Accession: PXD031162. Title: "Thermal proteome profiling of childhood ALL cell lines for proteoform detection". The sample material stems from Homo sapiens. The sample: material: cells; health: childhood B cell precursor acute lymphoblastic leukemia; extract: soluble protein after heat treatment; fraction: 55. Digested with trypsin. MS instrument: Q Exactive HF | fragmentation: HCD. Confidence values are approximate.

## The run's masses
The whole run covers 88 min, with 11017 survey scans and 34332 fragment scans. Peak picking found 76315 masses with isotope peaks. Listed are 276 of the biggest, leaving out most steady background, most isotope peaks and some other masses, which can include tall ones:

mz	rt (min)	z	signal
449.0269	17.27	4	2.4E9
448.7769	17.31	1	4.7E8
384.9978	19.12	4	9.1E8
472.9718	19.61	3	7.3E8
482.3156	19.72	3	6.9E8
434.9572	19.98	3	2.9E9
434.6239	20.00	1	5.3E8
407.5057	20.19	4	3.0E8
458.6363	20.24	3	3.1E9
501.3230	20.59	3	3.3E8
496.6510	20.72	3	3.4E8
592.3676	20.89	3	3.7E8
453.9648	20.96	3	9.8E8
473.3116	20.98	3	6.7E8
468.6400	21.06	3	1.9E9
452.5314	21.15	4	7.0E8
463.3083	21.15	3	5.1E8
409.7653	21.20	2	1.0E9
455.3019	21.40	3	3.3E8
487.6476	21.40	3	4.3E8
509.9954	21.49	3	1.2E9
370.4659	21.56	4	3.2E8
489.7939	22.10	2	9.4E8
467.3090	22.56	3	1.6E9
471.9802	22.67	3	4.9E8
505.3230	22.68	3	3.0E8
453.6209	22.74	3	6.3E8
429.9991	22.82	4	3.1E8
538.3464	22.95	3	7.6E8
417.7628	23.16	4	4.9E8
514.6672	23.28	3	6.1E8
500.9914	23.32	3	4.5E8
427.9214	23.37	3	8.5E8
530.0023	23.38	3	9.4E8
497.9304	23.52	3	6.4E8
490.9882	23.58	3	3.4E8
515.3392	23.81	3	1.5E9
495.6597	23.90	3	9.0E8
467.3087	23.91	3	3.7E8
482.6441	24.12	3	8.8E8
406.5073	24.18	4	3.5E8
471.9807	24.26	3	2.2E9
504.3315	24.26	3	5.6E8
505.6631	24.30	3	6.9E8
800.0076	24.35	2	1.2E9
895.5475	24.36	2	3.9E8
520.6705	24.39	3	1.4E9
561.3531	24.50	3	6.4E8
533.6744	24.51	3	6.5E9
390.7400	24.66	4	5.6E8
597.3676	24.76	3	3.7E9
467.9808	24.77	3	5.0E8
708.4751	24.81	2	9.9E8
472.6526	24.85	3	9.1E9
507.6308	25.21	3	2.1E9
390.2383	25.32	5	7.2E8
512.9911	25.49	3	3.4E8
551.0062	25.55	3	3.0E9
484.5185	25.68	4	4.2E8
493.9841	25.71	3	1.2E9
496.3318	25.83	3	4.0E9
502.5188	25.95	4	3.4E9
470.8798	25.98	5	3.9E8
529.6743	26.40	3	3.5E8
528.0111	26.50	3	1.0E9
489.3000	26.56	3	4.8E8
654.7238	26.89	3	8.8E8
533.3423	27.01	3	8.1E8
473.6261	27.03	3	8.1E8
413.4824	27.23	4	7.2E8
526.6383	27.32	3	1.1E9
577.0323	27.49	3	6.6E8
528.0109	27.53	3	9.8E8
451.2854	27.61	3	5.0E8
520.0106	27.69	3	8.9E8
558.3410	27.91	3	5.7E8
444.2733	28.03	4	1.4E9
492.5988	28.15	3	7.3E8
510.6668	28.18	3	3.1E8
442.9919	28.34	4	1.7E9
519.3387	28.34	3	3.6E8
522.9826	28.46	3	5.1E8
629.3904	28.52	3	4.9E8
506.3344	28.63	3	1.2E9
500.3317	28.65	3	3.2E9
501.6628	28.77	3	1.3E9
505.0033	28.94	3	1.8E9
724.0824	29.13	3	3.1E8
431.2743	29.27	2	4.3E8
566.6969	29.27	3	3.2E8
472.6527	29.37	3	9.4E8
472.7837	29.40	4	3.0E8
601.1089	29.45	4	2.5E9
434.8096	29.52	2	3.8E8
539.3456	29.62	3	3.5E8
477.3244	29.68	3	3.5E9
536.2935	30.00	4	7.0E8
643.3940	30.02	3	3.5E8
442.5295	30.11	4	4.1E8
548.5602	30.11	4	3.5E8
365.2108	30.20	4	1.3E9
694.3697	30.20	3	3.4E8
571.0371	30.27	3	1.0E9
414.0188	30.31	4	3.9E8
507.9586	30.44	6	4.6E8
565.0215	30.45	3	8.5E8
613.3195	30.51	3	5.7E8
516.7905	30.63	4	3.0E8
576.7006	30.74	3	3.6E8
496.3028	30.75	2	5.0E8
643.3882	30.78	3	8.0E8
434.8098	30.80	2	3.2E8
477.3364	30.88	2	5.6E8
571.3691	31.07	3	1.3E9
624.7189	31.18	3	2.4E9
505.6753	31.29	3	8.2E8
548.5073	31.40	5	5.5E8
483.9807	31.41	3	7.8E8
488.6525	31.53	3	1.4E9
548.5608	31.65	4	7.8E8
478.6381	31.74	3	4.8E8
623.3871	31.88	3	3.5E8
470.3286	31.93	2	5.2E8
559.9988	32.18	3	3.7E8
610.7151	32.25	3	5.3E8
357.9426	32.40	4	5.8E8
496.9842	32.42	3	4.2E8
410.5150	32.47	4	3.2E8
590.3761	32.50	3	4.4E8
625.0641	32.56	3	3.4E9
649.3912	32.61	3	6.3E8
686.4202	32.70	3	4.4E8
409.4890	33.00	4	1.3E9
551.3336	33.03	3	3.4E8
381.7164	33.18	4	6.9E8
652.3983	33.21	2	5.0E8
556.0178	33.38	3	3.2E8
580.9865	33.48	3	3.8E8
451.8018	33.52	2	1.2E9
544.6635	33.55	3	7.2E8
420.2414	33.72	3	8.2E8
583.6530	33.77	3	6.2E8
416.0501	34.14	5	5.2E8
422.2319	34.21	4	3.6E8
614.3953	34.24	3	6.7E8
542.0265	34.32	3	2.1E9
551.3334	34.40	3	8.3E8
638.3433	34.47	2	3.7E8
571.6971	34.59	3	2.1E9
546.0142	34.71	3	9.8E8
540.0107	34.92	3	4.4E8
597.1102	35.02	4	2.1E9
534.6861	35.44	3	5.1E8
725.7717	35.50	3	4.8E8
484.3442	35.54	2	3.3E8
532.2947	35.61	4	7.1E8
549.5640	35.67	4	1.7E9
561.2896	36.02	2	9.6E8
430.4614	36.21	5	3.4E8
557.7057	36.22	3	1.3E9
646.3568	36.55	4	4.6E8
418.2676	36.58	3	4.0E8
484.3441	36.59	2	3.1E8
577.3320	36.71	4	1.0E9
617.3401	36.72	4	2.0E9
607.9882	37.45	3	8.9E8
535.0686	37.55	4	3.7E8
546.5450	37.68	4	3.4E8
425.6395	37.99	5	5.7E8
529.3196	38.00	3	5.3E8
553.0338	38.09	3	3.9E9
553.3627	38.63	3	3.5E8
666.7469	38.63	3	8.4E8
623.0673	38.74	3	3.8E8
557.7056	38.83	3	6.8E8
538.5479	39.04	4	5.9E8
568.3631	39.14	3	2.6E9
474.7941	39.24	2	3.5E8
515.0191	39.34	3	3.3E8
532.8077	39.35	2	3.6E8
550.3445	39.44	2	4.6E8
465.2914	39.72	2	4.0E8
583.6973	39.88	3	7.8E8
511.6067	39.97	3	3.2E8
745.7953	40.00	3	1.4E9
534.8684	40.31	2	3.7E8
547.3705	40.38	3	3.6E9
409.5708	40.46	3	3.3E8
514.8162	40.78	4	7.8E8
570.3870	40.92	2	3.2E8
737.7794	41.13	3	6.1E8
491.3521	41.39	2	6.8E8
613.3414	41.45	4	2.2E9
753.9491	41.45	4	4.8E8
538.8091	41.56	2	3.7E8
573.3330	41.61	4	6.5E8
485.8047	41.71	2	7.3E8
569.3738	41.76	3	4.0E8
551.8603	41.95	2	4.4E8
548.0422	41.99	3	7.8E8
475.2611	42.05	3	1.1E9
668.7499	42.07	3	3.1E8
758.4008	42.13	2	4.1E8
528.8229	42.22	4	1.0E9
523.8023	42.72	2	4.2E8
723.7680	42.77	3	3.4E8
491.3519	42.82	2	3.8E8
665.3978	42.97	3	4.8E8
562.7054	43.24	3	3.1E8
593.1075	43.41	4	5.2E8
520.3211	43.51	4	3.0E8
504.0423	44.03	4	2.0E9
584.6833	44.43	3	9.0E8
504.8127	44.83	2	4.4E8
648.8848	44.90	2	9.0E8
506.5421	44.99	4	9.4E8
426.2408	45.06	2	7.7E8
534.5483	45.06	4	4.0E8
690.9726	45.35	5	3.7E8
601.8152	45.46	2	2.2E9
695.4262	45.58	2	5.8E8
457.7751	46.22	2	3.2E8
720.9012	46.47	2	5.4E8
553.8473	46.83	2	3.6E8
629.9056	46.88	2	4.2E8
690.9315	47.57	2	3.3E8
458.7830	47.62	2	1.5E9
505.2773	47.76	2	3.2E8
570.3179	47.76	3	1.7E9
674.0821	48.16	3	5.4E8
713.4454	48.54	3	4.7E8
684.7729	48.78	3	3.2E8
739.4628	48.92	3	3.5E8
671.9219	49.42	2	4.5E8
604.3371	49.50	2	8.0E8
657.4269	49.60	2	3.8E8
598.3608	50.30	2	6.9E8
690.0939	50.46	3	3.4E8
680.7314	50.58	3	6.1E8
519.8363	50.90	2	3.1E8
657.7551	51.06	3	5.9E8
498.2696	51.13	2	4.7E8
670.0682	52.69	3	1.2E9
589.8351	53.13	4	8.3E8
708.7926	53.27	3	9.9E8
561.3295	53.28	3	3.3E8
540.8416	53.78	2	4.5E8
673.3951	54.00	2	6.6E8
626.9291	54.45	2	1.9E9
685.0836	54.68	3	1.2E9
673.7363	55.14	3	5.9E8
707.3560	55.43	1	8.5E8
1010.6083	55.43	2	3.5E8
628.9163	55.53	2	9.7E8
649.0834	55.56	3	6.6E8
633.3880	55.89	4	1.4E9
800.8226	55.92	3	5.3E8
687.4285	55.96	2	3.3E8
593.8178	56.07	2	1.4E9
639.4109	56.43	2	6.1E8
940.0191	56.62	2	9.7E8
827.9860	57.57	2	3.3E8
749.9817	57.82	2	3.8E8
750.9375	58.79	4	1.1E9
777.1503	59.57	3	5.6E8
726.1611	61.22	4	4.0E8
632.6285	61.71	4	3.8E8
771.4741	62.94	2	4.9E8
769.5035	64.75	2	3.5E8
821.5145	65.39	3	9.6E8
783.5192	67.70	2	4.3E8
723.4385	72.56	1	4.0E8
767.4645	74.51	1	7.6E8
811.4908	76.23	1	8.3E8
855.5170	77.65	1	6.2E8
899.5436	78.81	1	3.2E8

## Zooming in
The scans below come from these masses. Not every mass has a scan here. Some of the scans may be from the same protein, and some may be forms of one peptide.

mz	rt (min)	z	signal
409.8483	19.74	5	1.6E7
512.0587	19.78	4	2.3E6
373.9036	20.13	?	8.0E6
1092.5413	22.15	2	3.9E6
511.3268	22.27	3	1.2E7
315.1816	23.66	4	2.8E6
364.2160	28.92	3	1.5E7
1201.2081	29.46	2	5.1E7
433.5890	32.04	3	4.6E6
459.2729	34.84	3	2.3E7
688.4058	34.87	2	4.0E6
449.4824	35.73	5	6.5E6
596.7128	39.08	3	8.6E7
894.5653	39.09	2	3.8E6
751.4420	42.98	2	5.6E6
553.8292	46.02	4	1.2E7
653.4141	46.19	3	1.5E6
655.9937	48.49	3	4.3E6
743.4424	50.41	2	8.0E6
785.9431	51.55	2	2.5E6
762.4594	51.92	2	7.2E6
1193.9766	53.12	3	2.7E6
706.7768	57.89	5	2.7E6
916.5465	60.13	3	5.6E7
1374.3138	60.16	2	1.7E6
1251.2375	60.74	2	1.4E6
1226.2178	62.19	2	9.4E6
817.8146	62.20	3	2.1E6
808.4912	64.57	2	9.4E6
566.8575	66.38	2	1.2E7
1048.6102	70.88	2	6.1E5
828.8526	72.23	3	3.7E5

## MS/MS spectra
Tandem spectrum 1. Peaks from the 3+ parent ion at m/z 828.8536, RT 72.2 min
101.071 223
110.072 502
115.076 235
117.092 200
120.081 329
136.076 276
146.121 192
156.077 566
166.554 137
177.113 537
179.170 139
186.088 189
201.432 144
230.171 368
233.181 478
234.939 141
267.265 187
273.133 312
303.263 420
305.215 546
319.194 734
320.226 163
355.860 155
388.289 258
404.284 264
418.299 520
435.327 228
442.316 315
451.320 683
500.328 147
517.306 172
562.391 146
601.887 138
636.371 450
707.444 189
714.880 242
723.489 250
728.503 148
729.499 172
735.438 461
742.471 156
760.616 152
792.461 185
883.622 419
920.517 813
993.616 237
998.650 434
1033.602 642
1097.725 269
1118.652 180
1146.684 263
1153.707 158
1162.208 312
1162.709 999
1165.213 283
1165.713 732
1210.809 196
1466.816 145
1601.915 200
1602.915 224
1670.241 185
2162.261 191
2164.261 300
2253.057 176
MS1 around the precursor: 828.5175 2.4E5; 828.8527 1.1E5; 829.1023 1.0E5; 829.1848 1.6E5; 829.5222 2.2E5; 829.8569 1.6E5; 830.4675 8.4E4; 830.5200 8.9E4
Marked peaks:
920.517 → b5
451.320 → y1
1033.602 → b6
305.215 → intact tag
418.299 → b1
735.438 → b3
636.371 → b2
998.650 → y3
883.622 → y2
442.316 → y2(2+)
1097.725 → y4
1146.684 → b7
1602.915 → b11 M+1
101.071 → imm(Q)
1601.915 → b11
1210.809 → y5
707.444 → a3
792.461 → b4
Suggested sequence: (tmtpro)-LW(diox)VGQLLQLVDK(tmtpro)K(tmtpro), probability 90%
Source protein: [F-actin]-monooxygenase MICAL1 (MICAL1, Q8TDZ2)

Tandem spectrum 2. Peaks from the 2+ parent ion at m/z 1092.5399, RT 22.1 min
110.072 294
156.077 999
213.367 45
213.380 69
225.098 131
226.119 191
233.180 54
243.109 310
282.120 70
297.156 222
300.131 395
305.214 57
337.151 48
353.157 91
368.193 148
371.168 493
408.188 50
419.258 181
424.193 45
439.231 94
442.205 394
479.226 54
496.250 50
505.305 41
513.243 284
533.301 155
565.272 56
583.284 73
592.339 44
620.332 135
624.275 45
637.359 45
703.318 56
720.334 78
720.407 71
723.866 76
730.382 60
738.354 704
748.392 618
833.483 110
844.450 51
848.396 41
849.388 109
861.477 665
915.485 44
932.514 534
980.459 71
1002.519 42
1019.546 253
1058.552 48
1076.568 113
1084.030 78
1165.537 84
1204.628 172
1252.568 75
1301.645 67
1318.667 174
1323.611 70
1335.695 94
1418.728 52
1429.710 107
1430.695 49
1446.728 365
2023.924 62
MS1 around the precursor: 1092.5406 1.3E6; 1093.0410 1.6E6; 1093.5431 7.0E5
Marked peaks:
156.077 → y1
738.354 → y8
861.477 → b5
748.392 → b4
932.514 → b6
371.168 → y4
300.131 → y3
442.205 → y5
1446.728 → b11
243.109 → y2
110.072 → imm(H)
513.243 → y6
1019.546 → b7
297.156 → int PQA
226.119 → int QP
419.258 → b1
1318.667 → b10
1204.628 → b9
533.301 → b2
368.193 → int PQAA
620.332 → b3
225.098 → y2-H2O
1076.568 → b8
833.483 → a5
849.388 → y9-NH3
1429.710 → b11-NH3
439.231 → int PQAAA
353.157 → y4-H2O
1165.537 → y12
1084.030 → prec-NH3(2+)
1252.568 → y13
980.459 → y10
1323.611 → y14
282.120 → y3-H2O
1301.645 → b10-NH3
730.382 → b4-H2O
305.214 → intact tag
1418.728 → a11
844.450 → b5-NH3
496.250 → int PQAAAG
1058.552 → b8-H2O
624.275 → y7-NH3
424.193 → y5-H2O
592.339 → a3
915.485 → b6-NH3
1002.519 → b7-NH3
505.305 → a2
848.396 → y9-H2O
Suggested sequence: (tmtpro)-NNSQIASGQNQPQAAAGSH, probability 99%
Source protein: Rho GTPase-activating protein 17 (ARHGAP17, Q68EM7)

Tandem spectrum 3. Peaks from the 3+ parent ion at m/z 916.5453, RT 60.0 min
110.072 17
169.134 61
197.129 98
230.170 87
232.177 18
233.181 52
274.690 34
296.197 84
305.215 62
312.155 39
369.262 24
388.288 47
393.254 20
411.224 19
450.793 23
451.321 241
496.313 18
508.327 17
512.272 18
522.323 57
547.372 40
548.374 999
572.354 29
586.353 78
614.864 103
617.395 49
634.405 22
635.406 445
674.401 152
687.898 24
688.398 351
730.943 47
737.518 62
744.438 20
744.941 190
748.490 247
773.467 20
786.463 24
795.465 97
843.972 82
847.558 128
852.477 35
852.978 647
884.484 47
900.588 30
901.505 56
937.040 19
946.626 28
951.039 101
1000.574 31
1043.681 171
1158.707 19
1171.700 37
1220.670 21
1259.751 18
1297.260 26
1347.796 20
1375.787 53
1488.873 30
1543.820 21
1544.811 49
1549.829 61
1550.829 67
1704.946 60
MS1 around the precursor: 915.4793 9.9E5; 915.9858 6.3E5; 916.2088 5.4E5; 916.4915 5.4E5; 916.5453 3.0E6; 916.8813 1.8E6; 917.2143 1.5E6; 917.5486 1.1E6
Marked peaks:
548.374 → y2
852.978 → b9(2+)
635.406 → y3
688.398 → b6(2+)
748.490 → y4
451.321 → y1
744.941 → b7(2+)
1043.681 → y7
847.558 → y5
614.864 → b5(2+)
951.039 → b11(2+)
197.129 → int PV
795.465 → b8(2+)
296.197 → int PVV
843.972 → b9-H2O(2+)
586.353 → b4(2+)
305.215 → intact tag
737.518 → b1
169.134 → int PV-CO
1704.946 → b9
522.323 → b3(2+)
901.505 → b10(2+)
1375.787 → b6
617.395 → y3-H2O
312.155 → int DPV
1171.700 → b4
274.690 → y2(2+)
1000.574 → b12(2+)
900.588 → b2
1488.873 → b7
946.626 → y6
786.463 → b8-H2O(2+)
369.262 → b1(2+)
450.793 → b2(2+)
1347.796 → a6
1158.707 → y8
411.224 → int DPVV
496.313 → int PVVLS
1259.751 → y9
Suggested sequence: (tmtpro)-K(tmtpro)YE(me)QGFITDPVVLSPK(tmtpro), probability 90%
Source protein: Inosine-5'-monophosphate dehydrogenase 2 (IMPDH2, P12268)

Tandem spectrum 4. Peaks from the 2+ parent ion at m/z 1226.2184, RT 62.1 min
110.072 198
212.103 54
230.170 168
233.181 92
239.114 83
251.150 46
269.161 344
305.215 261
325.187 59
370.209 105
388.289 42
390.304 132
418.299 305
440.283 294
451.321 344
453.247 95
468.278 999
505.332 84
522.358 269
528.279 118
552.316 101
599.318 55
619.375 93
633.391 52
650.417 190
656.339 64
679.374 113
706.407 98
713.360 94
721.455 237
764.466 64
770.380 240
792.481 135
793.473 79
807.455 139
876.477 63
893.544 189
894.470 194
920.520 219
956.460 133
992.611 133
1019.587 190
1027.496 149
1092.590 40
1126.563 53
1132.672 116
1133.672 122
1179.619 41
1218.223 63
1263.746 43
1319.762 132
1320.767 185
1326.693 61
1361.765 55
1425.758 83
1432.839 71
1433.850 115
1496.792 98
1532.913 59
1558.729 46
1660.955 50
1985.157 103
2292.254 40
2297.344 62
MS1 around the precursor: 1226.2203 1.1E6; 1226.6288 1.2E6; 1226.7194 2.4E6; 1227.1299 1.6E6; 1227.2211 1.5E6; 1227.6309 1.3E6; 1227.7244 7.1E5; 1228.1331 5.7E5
Marked peaks:
468.278 → b1
451.321 → y1
440.283 → a1
522.358 → y2
305.215 → intact tag
721.455 → y4
920.520 → b5
650.417 → y3
1019.587 → b6
893.544 → y6
1320.767 → y11 M+1
992.611 → y7
1319.762 → y11
1133.672 → b7 M+1
1132.672 → b7
1433.850 → y12 M+1
679.374 → b3
370.209 → int GNVV
552.316 → int PNLQV
453.247 → int PNLQ
505.332 → y2-NH3
1432.839 → y12
325.187 → int PNL
212.103 → int PN
633.391 → y3-NH3
Suggested sequence: (tmtpro)-YPNLQVIGGNVVTAAQAK(tmtpro), probability 99%
Source protein: Inosine-5'-monophosphate dehydrogenase 2 (IMPDH2, P12268)

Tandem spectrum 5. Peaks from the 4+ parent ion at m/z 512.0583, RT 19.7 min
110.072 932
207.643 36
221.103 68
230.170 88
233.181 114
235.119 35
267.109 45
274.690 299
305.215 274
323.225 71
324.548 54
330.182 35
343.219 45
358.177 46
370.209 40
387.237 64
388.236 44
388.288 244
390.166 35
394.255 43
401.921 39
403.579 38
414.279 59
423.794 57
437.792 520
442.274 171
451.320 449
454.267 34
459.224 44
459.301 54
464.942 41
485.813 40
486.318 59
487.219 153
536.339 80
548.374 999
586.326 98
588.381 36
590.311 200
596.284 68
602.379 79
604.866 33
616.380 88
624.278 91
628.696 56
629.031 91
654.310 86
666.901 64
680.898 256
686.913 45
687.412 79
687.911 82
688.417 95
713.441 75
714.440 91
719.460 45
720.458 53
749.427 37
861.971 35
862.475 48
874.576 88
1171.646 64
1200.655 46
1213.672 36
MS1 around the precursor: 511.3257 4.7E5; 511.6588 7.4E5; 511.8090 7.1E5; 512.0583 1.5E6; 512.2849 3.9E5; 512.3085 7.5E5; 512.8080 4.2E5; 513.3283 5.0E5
Marked peaks:
548.374 → y2
110.072 → imm(H)
437.792 → b2(2+)
451.320 → y1
274.690 → y2(2+)
305.215 → intact tag
680.898 → b6(2+)
442.274 → b1
487.219 → int PPYE
586.326 → y7(2+)
624.278 → int PPYEH
616.380 → b5(2+)
874.576 → b2
1171.646 → y7
486.318 → b3(2+)
414.279 → a1
324.548 → b3(3+)
358.177 → int PPY
343.219 → y3(2+)
267.109 → int EH
749.427 → b7(2+)
235.119 → int HP
390.166 → int PYE
454.267 → b6(3+)
Suggested sequence: (tmtpro)-HK(tmtpro)PPYEHPK(tmtpro), probability 99%
Source protein: UDP-N-acetylglucosamine--peptide N-acetylglucosaminyltransferase 110 kDa subunit (OGT, O15294)

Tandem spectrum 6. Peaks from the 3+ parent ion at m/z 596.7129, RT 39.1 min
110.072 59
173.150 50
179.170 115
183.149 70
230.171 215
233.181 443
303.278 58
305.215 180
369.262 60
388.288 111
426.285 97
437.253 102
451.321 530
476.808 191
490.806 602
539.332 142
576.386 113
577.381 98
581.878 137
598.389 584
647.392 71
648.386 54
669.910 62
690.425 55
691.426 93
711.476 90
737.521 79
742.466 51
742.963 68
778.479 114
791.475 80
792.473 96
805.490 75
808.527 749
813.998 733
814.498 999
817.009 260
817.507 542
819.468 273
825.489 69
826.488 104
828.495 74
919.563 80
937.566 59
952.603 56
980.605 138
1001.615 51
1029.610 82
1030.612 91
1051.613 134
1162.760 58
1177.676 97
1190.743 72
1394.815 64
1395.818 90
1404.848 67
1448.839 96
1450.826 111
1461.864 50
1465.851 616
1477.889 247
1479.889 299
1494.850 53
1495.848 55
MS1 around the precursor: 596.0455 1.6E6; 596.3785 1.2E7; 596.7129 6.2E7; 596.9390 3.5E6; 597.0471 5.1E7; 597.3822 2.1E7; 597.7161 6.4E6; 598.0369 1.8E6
Marked peaks:
808.527 → y4
490.806 → b3(2+)
598.389 → y2
451.321 → y1
305.215 → intact tag
539.332 → b4(2+)
980.605 → b3
1051.613 → y6
426.285 → b2(2+)
711.476 → y3
919.563 → y5-H2O
737.521 → b1
1190.743 → b5
369.262 → b1(2+)
937.566 → y5
952.603 → a3
Suggested sequence: (tmtpro)-K(tmtpro)NEPIFK(tmtpro), probability 99%
Source protein: U2 snRNP-associated SURP motif-containing protein (U2SURP, O15042)

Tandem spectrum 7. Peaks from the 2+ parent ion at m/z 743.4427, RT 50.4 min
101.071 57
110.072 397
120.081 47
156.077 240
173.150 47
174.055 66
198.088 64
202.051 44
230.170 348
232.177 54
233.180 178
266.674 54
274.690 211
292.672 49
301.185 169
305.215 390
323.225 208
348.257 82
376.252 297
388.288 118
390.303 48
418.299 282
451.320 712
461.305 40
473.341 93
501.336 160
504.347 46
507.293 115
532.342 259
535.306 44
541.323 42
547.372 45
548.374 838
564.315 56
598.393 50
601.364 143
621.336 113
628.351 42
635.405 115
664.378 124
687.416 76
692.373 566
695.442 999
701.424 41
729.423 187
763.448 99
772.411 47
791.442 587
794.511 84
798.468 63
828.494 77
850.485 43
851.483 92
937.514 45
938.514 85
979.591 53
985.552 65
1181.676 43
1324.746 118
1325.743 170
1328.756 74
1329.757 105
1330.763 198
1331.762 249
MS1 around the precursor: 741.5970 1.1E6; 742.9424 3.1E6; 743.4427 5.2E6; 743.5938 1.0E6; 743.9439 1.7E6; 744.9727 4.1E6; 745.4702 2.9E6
Marked peaks:
695.442 → y3
451.320 → y1
791.442 → b6
692.373 → b5
305.215 → intact tag
376.252 → b1
664.378 → a5
507.293 → b2
621.336 → b4
763.448 → a6
794.511 → y4
348.257 → a1
564.315 → b3
979.591 → y7
598.393 → y2
120.081 → imm(F)
Suggested sequence: (tmtpro)-AMGGAVPFK(tmtpro), probability 99%
Source protein: Phosphoserine phosphatase (PSPH, P78330)

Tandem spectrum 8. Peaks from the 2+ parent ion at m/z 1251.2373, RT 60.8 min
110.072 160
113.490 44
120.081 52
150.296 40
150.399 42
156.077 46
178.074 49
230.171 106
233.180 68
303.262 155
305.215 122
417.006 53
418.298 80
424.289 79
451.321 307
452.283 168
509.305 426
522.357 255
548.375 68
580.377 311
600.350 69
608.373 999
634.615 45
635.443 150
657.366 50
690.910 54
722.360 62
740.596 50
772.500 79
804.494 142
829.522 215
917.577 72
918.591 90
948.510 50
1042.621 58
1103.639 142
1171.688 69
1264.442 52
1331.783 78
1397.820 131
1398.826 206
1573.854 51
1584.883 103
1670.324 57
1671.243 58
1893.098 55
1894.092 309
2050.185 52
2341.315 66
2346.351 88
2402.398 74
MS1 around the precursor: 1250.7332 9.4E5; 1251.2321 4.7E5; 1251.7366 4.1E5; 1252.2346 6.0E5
Marked peaks:
608.373 → b3
509.305 → b2
580.377 → a3
1894.092 → y16 M+1
451.321 → y1
522.357 → y2
829.522 → y5
1398.826 → y11 M+1
452.283 → b1
110.072 → imm(H)
635.443 → y3
1103.639 → b8
804.494 → b5
1397.820 → y11
305.215 → intact tag
772.500 → y4
424.289 → a1
917.577 → b6
1893.098 → y16
120.081 → imm(F)
Suggested sequence: (tmtpro)-FGVPVIADGGIQNVGHIAK(tmtpro) isolated at M+1, probability 90% / (tmtpro)-FGVPVIADGGIQ(deam)NVGHIAK(tmtpro), probability 5%
Either deamidation, or the instrument picked a heavier isotope.
Source protein: Inosine-5'-monophosphate dehydrogenase 2 (IMPDH2, P12268)

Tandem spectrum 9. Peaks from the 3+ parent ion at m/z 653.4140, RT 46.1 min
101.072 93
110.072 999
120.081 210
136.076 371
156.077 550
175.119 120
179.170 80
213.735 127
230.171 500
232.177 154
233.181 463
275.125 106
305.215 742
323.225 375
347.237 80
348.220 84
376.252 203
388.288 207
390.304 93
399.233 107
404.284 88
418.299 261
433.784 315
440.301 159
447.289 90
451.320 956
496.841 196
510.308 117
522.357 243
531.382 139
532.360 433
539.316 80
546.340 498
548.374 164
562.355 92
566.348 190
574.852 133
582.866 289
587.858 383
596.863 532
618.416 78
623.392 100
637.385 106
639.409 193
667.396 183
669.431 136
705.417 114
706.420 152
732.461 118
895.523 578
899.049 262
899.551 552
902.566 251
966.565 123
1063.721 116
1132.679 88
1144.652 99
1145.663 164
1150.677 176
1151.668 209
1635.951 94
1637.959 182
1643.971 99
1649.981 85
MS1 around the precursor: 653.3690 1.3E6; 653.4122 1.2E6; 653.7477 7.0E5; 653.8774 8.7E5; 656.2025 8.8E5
Marked peaks:
451.320 → y1
305.215 → intact tag
895.523 → y5
532.360 → b5(2+)
522.357 → y2
120.081 → imm(F)
376.252 → b1
496.841 → b4(2+)
440.301 → b3(2+)
669.431 → y3
966.565 → y6
1063.721 → b5
447.289 → b2
Suggested sequence: (tmtpro)-AAK(tmtpro)LAPEFAK(tmtpro), probability 99%
Source protein: Peroxiredoxin-6 (PRDX6, P30041)

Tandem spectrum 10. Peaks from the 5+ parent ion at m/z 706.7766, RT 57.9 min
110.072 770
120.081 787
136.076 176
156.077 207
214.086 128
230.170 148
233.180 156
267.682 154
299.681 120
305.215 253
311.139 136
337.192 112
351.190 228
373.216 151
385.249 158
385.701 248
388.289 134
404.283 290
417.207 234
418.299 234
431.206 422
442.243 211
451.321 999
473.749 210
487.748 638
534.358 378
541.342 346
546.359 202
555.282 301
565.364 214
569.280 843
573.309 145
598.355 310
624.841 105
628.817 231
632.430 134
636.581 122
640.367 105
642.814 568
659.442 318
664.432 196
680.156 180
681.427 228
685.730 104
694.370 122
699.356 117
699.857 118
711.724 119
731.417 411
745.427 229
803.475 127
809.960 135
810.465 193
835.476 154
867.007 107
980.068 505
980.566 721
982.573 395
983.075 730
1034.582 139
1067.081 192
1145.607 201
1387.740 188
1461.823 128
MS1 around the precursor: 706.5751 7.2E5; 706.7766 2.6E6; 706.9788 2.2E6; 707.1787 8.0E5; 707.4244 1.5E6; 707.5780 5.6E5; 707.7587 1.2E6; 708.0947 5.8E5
Marked peaks:
451.321 → y1
569.280 → b6(2+)
120.081 → imm(F)
110.072 → imm(H)
487.748 → b5(2+)
642.814 → b7(2+)
431.206 → b4(2+)
534.358 → y2-CH4SO
541.342 → b2
598.355 → y2
404.283 → b1
305.215 → intact tag
745.427 → y3
351.190 → b3(2+)
681.427 → y3-CH4SO
810.465 → y4-CH4SO
136.076 → imm(Y)
267.682 → y2-CH4SO(2+)
373.216 → y3(2+)
311.139 → int YF
299.681 → y2(2+)
699.857 → b8(2+) M+1
699.356 → b8(2+)
Suggested sequence: (tmtpro)-VHC(cam)C(cam)LYFIPATGHSLRPLDIEFM(ox)K(tmtpro) isolated at M+1, probability 90%
Source protein: Septin-9 (SEPTIN9, Q9UHD8)

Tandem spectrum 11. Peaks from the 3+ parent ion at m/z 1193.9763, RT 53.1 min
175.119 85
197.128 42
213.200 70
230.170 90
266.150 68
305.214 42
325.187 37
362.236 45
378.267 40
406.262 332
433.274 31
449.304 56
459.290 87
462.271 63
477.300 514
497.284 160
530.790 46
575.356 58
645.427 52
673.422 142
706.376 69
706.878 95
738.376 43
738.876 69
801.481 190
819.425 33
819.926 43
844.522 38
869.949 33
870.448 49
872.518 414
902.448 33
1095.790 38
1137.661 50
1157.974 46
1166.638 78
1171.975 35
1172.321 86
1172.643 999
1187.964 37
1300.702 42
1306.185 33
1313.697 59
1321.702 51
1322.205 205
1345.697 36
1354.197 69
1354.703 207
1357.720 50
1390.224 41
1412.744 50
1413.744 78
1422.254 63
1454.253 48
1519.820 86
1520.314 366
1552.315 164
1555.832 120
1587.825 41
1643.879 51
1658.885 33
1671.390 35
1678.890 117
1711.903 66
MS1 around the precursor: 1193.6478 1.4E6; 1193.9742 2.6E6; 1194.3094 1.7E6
Marked peaks:
477.300 → b2
872.518 → b6
406.262 → b1
801.481 → b5
497.284 → y5
673.422 → b4
706.878 → y14-CH4SO(2+) M+1
459.290 → b2-H2O
175.119 → y1
706.376 → y14-CH4SO(2+)
738.876 → y14(2+) M+1
266.150 → int APP
462.271 → int PPAPV
575.356 → int PPAPVI
449.304 → a2
645.427 → a4
1137.661 → b9
738.376 → y14(2+)
305.214 → intact tag
378.267 → a1
844.522 → a6
325.187 → int PVQ
1171.975 → prec-CH4SO(3+)
Suggested sequence: (tmtpro)-TAPVQAPPAPVIVTETPEPAM(ox)TSGVYRPPGAR isolated at M+2, probability 90%
Source protein: Protein CDV3 homolog (CDV3, Q9UKY7)

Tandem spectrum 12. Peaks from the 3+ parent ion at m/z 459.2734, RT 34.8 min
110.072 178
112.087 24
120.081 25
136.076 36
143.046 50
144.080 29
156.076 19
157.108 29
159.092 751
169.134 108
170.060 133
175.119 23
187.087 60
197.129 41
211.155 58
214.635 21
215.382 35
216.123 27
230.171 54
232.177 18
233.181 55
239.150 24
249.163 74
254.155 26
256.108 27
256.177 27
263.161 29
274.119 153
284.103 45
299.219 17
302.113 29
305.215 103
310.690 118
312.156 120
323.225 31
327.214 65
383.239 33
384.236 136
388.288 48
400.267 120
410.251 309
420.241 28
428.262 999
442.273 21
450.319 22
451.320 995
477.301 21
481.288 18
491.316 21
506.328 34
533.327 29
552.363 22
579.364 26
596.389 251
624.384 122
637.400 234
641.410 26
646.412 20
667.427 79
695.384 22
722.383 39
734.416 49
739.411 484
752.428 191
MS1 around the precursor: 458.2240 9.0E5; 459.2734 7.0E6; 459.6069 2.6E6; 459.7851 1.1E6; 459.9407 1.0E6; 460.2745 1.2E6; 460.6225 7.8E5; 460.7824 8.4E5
Marked peaks:
428.262 → b4
451.320 → y1
159.092 → imm(W)
739.411 → b7
410.251 → b4-H2O
596.389 → a6
637.400 → y2
752.428 → y3
274.119 → int DW-CO
624.384 → b6
312.156 → int PVD
400.267 → a4
310.690 → y2-NH3(2+)
169.134 → int PV-CO
305.215 → intact tag
327.214 → b3
734.416 → y3-H2O
197.129 → int PV
722.383 → b7-NH3
302.113 → int DW
263.161 → b5(2+)
256.177 → b2
254.155 → b5-H2O(2+)
120.081 → b2-NH3(2+)
239.150 → b2-NH3
112.087 → imm(R-NH3)
214.635 → b4(2+)
299.219 → a3
Suggested sequence: RVATPVDWK(tmtpro), probability 99%
Source protein: Peroxiredoxin-6 (PRDX6, P30041)

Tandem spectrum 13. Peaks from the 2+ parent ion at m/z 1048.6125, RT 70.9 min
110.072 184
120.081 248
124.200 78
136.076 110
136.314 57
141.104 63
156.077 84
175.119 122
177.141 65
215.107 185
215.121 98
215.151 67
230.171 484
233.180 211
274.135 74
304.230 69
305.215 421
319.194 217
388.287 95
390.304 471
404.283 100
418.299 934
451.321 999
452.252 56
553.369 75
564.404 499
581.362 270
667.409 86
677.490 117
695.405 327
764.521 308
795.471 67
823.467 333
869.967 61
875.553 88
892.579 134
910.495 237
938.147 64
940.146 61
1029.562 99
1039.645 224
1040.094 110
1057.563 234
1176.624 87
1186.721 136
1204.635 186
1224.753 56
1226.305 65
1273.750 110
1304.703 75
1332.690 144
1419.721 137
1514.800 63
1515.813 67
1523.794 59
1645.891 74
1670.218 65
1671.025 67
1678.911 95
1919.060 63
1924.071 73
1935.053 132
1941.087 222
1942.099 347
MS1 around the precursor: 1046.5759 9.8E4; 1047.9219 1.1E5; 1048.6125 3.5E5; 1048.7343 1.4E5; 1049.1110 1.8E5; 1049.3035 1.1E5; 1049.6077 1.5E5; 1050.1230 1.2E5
Marked peaks:
451.321 → y1
418.299 → b1
564.404 → y2
390.304 → a1
305.215 → intact tag
823.467 → b4
695.405 → b3
764.521 → y4
581.362 → b2
120.081 → imm(F)
910.495 → b5
1057.563 → b6
1039.645 → y6
1204.635 → b7
1332.690 → b8
1419.721 → b9
1186.721 → y7
892.579 → y5
677.490 → y3
136.076 → imm(Y)
1273.750 → y8
1040.094 → prec-NH3(2+)
1678.911 → y11
875.553 → y5-NH3
667.409 → a3
553.369 → a2
1304.703 → a8
1645.891 → b11
1515.813 → b10-H2O M+1
795.471 → a4
1514.800 → b10-H2O
Suggested sequence: (tmtpro)-IYNQSFFQSLLK(tmtpro), probability 99%
Source protein: [F-actin]-monooxygenase MICAL1 (MICAL1, Q8TDZ2)

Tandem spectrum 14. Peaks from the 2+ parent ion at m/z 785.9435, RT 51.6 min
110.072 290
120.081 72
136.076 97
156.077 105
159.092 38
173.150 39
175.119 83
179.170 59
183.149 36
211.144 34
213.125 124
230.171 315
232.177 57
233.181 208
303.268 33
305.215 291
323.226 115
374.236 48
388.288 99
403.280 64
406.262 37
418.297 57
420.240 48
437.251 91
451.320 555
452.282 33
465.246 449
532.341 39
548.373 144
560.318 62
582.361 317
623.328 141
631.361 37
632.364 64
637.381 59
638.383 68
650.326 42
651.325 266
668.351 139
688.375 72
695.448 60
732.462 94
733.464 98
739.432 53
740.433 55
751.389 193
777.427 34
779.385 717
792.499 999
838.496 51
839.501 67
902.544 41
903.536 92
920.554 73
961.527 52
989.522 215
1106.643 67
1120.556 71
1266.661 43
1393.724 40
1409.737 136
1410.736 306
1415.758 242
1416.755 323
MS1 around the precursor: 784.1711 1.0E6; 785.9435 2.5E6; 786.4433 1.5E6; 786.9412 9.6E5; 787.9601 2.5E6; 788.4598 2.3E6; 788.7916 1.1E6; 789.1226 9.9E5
Marked peaks:
792.499 → y4
779.385 → b3
451.320 → y1
465.246 → b1
582.361 → y2
305.215 → intact tag
651.325 → b2
989.522 → b5
751.389 → a3
623.328 → a2
903.536 → y5-NH3
437.251 → a1
920.554 → y5
1120.556 → b6
1106.643 → y6
695.448 → y3
961.527 → a5
159.092 → imm(W)
183.149 → int PI-CO
211.144 → int PI
777.427 → prec-NH3(2+)
Suggested sequence: (tmtpro)-C(cam)WQPIMK(tmtpro), probability 99%
Source protein: Septin-9 (SEPTIN9, Q9UHD8)

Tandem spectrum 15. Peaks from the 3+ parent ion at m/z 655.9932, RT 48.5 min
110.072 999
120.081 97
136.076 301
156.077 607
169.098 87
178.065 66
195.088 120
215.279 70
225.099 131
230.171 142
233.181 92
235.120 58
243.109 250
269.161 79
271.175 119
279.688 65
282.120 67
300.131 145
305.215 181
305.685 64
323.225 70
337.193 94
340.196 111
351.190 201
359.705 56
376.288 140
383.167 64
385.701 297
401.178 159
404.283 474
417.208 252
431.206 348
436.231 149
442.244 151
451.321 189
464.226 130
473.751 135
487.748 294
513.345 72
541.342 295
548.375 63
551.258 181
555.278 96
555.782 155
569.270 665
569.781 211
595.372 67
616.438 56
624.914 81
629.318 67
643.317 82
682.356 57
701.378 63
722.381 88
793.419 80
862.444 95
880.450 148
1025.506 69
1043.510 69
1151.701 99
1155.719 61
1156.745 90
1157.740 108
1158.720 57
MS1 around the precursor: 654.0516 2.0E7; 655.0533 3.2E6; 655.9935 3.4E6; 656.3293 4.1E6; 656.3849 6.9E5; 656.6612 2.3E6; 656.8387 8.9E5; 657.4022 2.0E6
Marked peaks:
110.072 → imm(H)
569.270 → y6
404.283 → b1
431.206 → b4(2+)
136.076 → imm(Y)
541.342 → b2
487.748 → b5(2+)
243.109 → y2
351.190 → b3(2+)
305.215 → intact tag
551.258 → y6-H2O
401.178 → y4
300.131 → y3
376.288 → a1
225.099 → y2-H2O
464.226 → int PATGH
195.088 → int GH
271.175 → b2(2+)
120.081 → imm(F)
862.444 → b12(2+)
169.098 → int PA
513.345 → a2
282.120 → y3-H2O
383.167 → y4-H2O
701.378 → b3
682.356 → y7
Suggested sequence: (tmtpro)-VHC(cam)C(cam)LYFIPATGHS, probability 99%
Source protein: Septin-9 (SEPTIN9, Q9UHD8)

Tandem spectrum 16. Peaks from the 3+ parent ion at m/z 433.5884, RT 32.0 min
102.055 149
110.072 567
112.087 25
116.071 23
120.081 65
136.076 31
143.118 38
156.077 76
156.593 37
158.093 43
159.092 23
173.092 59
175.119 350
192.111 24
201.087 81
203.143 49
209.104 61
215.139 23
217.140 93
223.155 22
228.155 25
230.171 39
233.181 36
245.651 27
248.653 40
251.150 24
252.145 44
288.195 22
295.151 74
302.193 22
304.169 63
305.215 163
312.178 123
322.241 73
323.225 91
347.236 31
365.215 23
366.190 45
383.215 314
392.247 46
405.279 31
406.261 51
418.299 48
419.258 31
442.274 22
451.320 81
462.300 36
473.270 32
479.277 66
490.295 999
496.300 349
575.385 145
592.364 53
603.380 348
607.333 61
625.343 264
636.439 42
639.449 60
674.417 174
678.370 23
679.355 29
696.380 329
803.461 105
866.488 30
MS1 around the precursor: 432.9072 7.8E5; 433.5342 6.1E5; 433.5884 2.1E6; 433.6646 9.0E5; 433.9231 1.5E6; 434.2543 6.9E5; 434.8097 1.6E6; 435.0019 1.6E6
Marked peaks:
490.295 → b2
110.072 → imm(H)
175.119 → y1
496.300 → y4
603.380 → b3
696.380 → y6
383.215 → y3
625.343 → y5
674.417 → b4
305.215 → intact tag
102.055 → imm(E)
575.385 → a3
312.178 → y2
803.461 → b5
201.087 → int AE
295.151 → y2-NH3
479.277 → y4-NH3
304.169 → y5-H2O(2+)
607.333 → y5-H2O
209.104 → int AH
173.092 → int AE-CO
366.190 → y3-NH3
158.093 → y1-NH3
248.653 → y4(2+)
156.593 → y2(2+)
462.300 → a2
473.270 → b2-NH3
405.279 → a1
866.488 → y8
679.355 → y6-NH3
112.087 → imm(R-NH3)
192.111 → y3(2+)
678.370 → y6-H2O
Suggested sequence: (tmtpro)-QGLAELAHR, probability 99%
Source protein: UDP-N-acetylglucosamine--peptide N-acetylglucosaminyltransferase 110 kDa subunit (OGT, O15294)

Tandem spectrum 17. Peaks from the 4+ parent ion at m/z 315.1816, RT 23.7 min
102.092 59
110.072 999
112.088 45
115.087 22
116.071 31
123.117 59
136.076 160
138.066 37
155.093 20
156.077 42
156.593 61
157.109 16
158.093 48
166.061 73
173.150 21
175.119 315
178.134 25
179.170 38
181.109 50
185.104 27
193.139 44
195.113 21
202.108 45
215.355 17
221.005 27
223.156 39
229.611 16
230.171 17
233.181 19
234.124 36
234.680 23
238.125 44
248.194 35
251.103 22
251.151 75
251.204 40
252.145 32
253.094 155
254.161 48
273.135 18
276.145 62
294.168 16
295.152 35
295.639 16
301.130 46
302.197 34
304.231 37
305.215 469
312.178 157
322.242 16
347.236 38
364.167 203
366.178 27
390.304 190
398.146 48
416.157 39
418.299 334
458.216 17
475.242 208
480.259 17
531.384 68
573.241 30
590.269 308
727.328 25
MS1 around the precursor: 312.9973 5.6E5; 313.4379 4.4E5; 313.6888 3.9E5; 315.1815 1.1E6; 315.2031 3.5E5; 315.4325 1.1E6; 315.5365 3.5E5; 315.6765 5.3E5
Marked peaks:
110.072 → imm(H)
305.215 → intact tag
418.299 → b1
175.119 → y1
590.269 → y4
475.242 → y3
364.167 → y5(2+)
390.304 → a1
136.076 → imm(Y)
312.178 → y2
253.094 → int HD
251.151 → int LH
531.384 → b2
156.593 → y2(2+)
158.093 → y1-NH3
301.130 → int YH
112.088 → imm(R-NH3)
238.125 → y3(2+)
416.157 → int HDY
223.156 → int LH-CO
295.152 → y2-NH3
573.241 → y4-NH3
366.178 → int LHD
727.328 → y5
273.135 → int YH-CO
458.216 → y3-NH3
294.168 → y2-H2O
157.109 → y1-H2O
229.611 → y3-NH3(2+)
295.639 → y4(2+)
Suggested sequence: (tmtpro)-LLHDYHR, probability 99%
Source protein: TBC1 domain family member 1 (TBC1D1, Q86TI0) (or a close relative)

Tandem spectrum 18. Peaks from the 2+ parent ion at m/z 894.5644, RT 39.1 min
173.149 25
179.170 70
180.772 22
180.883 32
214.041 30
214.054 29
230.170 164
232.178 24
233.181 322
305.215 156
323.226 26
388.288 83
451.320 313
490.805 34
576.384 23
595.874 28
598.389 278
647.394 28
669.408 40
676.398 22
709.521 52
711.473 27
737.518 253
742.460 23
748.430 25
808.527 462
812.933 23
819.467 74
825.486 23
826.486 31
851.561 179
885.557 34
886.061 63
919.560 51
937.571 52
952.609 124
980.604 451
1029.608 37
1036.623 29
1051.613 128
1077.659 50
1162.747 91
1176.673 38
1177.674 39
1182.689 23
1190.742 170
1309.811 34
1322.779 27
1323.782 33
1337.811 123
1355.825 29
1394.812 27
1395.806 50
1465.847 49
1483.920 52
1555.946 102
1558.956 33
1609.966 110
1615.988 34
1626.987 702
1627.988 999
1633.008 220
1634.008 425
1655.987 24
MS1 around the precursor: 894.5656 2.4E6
The same neutral mass as scan 6, in a different charge state and at about the same time. Shared peaks include scan 6's b3, b5, y1, y2, y3, y4, y5 and y6.
Marked peaks:
808.527 → y4
980.604 → b3
451.320 → y1
598.389 → y2
737.518 → b1
851.561 → b2
1190.742 → b5
305.215 → intact tag
1051.613 → y6
952.609 → a3
1337.811 → b6
1162.747 → a5
886.061 → prec-H2O(2+) M+1
937.571 → y5
709.521 → a1
919.560 → y5-H2O
1077.659 → b4
669.408 → b6(2+)
885.557 → prec-H2O(2+)
1309.811 → a6
595.874 → b5(2+)
711.473 → y3
Suggested sequence: (tmtpro)-K(tmtpro)NEPIFK(tmtpro), probability 99%
Source protein: U2 snRNP-associated SURP motif-containing protein (U2SURP, O15042)

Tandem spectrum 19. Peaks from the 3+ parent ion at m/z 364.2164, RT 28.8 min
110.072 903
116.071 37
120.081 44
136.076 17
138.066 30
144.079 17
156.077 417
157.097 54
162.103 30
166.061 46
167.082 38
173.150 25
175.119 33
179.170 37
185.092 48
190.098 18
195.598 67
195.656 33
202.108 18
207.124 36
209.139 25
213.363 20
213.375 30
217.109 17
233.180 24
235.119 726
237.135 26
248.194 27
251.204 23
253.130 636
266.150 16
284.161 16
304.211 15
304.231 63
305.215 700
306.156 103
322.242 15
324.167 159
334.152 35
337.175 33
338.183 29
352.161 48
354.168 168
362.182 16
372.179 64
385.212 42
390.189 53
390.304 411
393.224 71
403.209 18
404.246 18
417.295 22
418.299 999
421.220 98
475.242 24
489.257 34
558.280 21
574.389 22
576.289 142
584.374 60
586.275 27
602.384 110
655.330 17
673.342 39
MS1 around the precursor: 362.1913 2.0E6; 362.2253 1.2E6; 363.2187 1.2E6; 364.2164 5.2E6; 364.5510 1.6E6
Marked peaks:
418.299 → b1
110.072 → imm(H)
235.119 → y2-H2O
305.215 → intact tag
253.130 → y2
156.077 → y1
390.304 → a1
324.167 → int SVH
576.289 → y5
602.384 → b3
306.156 → int SVH-H2O
421.220 → int PSVH
195.598 → y3(2+)
372.179 → y3-H2O
584.374 → b3-H2O
157.097 → int PS-CO
390.189 → y3
185.092 → int PS
673.342 → y6
167.082 → int PS-H2O
489.257 → y4
337.175 → y6(2+)
138.066 → y1-H2O
237.135 → int VH
209.139 → int VH-CO
574.389 → a3
558.280 → y5-H2O
655.330 → y6-H2O
284.161 → int PSV
266.150 → int PSV-H2O
Suggested sequence: (tmtpro)-LPSVHPH, probability 99%
Source protein: UDP-N-acetylglucosamine--peptide N-acetylglucosaminyltransferase 110 kDa subunit (OGT, O15294)

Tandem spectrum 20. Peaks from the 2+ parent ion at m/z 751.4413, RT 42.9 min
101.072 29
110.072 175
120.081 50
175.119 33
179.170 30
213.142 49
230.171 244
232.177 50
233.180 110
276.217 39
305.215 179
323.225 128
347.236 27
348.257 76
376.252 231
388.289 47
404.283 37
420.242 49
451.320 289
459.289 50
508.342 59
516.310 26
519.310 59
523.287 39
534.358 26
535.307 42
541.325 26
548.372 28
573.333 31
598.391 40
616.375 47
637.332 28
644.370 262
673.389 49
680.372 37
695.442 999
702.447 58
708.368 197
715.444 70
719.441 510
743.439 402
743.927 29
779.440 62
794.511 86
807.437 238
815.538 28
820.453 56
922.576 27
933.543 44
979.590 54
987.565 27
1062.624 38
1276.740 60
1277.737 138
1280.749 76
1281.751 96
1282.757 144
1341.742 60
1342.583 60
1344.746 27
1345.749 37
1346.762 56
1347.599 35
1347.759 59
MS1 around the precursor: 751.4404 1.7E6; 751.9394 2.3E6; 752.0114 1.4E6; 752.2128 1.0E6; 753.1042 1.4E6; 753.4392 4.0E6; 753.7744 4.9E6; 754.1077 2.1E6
Relative to scan 7, this peptide measures about 16.00 Da heavier. The peaks in common include that scan's b1, y1, y2, y3, y4 and y7. Shifted by that mass: scan 7's b2 to 523.287, b4 to 637.332, b5 to 708.368, b6 to 807.437.
Marked peaks:
695.442 → y3
719.441 → prec-CH4SO(2+)
743.439 → b6-CH4SO
451.320 → y1
644.370 → b5-CH4SO
807.437 → b6
376.252 → b1
708.368 → b5
305.215 → intact tag
794.511 → y4
348.257 → a1
779.440 → a6
979.590 → y7
120.081 → imm(F)
459.289 → b2-CH4SO
598.391 → y2
523.287 → b2
1062.624 → y8-CH4SO
680.372 → a5
573.333 → b4-CH4SO
637.332 → b4
922.576 → y6
987.565 → b8-CH4SO
516.310 → b3-CH4SO
Suggested sequence: (tmtpro)-AM(ox)GGAVPFK(tmtpro), probability 99%
Source protein: Phosphoserine phosphatase (PSPH, P78330)

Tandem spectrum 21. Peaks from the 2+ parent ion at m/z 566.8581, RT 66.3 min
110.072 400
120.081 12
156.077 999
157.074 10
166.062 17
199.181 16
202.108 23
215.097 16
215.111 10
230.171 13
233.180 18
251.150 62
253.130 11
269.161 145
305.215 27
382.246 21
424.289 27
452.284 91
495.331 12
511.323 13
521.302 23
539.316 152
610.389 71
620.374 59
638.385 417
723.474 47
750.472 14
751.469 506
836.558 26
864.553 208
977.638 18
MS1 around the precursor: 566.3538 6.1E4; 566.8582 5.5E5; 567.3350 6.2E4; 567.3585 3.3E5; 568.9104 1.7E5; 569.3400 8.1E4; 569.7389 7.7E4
Marked peaks:
156.077 → y1
751.469 → b4
638.385 → b3
110.072 → imm(H)
864.553 → b5
539.316 → b2
269.161 → y2
452.284 → b1
610.389 → a3
251.150 → y2-H2O
620.374 → b3-H2O
723.474 → a4
424.289 → a1
305.215 → intact tag
836.558 → a5
521.302 → b2-H2O
382.246 → y3
977.638 → b6
511.323 → a2
495.331 → y4
120.081 → imm(F)
Suggested sequence: (tmtpro)-FSVLLLH, probability 99%
Source protein: Putative protein-lysine deacylase ABHD14B (ABHD14B, Q96IU4)

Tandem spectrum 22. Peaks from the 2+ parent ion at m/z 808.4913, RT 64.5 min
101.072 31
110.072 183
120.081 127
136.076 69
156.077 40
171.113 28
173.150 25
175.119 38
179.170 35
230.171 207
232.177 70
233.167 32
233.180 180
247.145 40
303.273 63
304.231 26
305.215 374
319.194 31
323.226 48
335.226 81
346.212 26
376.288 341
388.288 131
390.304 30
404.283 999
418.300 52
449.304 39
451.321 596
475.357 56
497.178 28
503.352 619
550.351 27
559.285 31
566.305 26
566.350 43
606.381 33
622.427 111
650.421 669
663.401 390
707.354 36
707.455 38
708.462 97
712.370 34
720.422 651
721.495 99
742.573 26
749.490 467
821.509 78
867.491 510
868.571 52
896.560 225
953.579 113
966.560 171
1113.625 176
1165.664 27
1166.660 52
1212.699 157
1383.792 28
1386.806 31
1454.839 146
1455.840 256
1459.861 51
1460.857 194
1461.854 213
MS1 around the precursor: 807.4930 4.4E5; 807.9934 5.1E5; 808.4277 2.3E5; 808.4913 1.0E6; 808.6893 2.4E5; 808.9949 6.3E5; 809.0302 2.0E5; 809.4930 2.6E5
Marked peaks:
404.283 → b1
650.421 → b3
720.422 → y4
503.352 → b2
451.321 → y1
867.491 → y5
749.490 → b4
663.401 → y3
305.215 → intact tag
376.288 → a1
896.560 → b5
1113.625 → y7
966.560 → y6
1212.699 → y8
120.081 → imm(F)
953.579 → b6
622.427 → a3
721.495 → a4
475.357 → a2
566.350 → y2
247.145 → int VF
1165.664 → b8
346.212 → int VFV
Suggested sequence: (tmtpro)-VVFVFGPDK(tmtpro), probability 99%
Source protein: Peroxiredoxin-6 (PRDX6, P30041)

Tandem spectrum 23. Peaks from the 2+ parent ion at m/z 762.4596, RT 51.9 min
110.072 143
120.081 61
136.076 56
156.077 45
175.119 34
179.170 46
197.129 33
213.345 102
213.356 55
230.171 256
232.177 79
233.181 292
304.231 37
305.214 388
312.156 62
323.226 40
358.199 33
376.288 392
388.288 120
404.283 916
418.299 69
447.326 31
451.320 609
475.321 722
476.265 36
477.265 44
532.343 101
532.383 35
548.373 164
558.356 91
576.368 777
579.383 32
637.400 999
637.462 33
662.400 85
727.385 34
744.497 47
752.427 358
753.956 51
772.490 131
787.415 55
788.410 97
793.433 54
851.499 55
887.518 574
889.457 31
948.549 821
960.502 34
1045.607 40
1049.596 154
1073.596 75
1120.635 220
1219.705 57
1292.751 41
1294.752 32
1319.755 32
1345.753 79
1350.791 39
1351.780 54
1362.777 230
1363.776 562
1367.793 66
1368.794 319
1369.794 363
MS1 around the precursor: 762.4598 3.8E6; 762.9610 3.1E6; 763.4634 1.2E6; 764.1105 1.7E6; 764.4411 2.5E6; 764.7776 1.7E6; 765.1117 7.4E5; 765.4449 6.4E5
Against scan 12, this peptide measures about 148.11 Da heavier. Recurring here: scan 12's y1, y2 and y3. Moved by the same mass: scan 12's b2 to 404.283 (b1 here), b3 to 475.321 (b2 here), b4 to 576.368 (b3 here), b6 to 772.490 (b5 here), b7 to 887.518 (b6 here).
Marked peaks:
637.400 → y2
404.283 → b1
948.549 → y5
576.368 → b3
475.321 → b2
451.320 → y1
887.518 → b6
376.288 → a1
305.214 → intact tag
752.427 → y3
1120.635 → y7
548.373 → a3
1049.596 → y6
772.490 → b5
558.356 → b3-H2O
1073.596 → b7
312.156 → int PVD
851.499 → y4
744.497 → a5
1045.607 → a7
197.129 → int PV
447.326 → a2
Suggested sequence: (tmtpro)-VATPVDWK(tmtpro), probability 99%
Source protein: Peroxiredoxin-6 (PRDX6, P30041)

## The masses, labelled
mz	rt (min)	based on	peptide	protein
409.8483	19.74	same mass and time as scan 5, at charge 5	(tmtpro)-HK(tmtpro)PPYEHPK(tmtpro)	OGT
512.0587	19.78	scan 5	(tmtpro)-HK(tmtpro)PPYEHPK(tmtpro)	OGT
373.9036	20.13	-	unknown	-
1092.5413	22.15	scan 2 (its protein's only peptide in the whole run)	(tmtpro)-NNSQIASGQNQPQAAAGSH	ARHGAP17 (rests on one peptide)
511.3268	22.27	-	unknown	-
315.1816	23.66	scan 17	(tmtpro)-LLHDYHR	TBC1D1 (or a close relative)
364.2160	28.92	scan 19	(tmtpro)-LPSVHPH	OGT
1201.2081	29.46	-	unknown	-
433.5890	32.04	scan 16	(tmtpro)-QGLAELAHR	OGT
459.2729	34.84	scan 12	RVATPVDWK(tmtpro)	PRDX6
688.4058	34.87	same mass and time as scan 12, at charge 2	RVATPVDWK(tmtpro)	PRDX6
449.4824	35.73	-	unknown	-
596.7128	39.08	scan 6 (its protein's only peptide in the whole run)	(tmtpro)-K(tmtpro)NEPIFK(tmtpro)	U2SURP (rests on one peptide)
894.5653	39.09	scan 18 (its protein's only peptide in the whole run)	(tmtpro)-K(tmtpro)NEPIFK(tmtpro)	U2SURP (rests on one peptide)
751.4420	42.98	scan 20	(tmtpro)-AM(ox)GGAVPFK(tmtpro)	PSPH
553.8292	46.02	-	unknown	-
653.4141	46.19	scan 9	(tmtpro)-AAK(tmtpro)LAPEFAK(tmtpro)	PRDX6
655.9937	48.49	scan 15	(tmtpro)-VHC(cam)C(cam)LYFIPATGHS	SEPTIN9
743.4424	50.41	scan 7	(tmtpro)-AMGGAVPFK(tmtpro)	PSPH
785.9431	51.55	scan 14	(tmtpro)-C(cam)WQPIMK(tmtpro)	SEPTIN9
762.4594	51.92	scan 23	(tmtpro)-VATPVDWK(tmtpro)	PRDX6
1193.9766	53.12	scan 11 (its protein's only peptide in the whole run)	(tmtpro)-TAPVQAPPAPVIVTETPEPAM(ox)TSGVYRPPGAR isolated at M+2	CDV3 (rests on one peptide)
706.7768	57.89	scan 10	(tmtpro)-VHC(cam)C(cam)LYFIPATGHSLRPLDIEFM(ox)K(tmtpro) isolated at M+1	SEPTIN9
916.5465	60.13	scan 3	(tmtpro)-K(tmtpro)YE(me)QGFITDPVVLSPK(tmtpro)	IMPDH2
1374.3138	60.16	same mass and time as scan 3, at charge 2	(tmtpro)-K(tmtpro)YE(me)QGFITDPVVLSPK(tmtpro)	IMPDH2
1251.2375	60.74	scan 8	(tmtpro)-FGVPVIADGGIQNVGHIAK(tmtpro) isolated at M+1	IMPDH2
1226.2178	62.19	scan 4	(tmtpro)-YPNLQVIGGNVVTAAQAK(tmtpro)	IMPDH2
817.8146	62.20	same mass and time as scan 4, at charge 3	(tmtpro)-YPNLQVIGGNVVTAAQAK(tmtpro)	IMPDH2
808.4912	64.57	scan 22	(tmtpro)-VVFVFGPDK(tmtpro)	PRDX6
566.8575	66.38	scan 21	(tmtpro)-FSVLLLH	ABHD14B
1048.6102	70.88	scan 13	(tmtpro)-IYNQSFFQSLLK(tmtpro)	MICAL1
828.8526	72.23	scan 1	(tmtpro)-LW(diox)VGQLLQLVDK(tmtpro)K(tmtpro)	MICAL1

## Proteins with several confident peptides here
- Scans 1 and 13: 2 peptides of [F-actin]-monooxygenase MICAL1 (MICAL1, Q8TDZ2). These scans cover residues 264-275 and 969-981 of its 1067 residues.
- Scans 3, 4 and 8: 3 peptides of Inosine-5'-monophosphate dehydrogenase 2 (IMPDH2, P12268). These scans cover residues 109-124, 294-311 and 357-375 of its 514 residues.
- Scans 5, 16 and 19: 3 peptides of UDP-N-acetylglucosamine--peptide N-acetylglucosaminyltransferase 110 kDa subunit (OGT, O15294). These scans cover residues 22-30, 502-508 and 539-547 of its 1046 residues.
- Scans 9, 12, 22 and 23: 4 peptides of Peroxiredoxin-6 (PRDX6, P30041). These scans cover residues 54-63, 133-141 and 174-182 of its 224 residues.
- Scans 10, 14 and 15: 3 peptides of Septin-9 (SEPTIN9, Q9UHD8). These scans cover residues 375-381 and 408-431 of its 586 residues.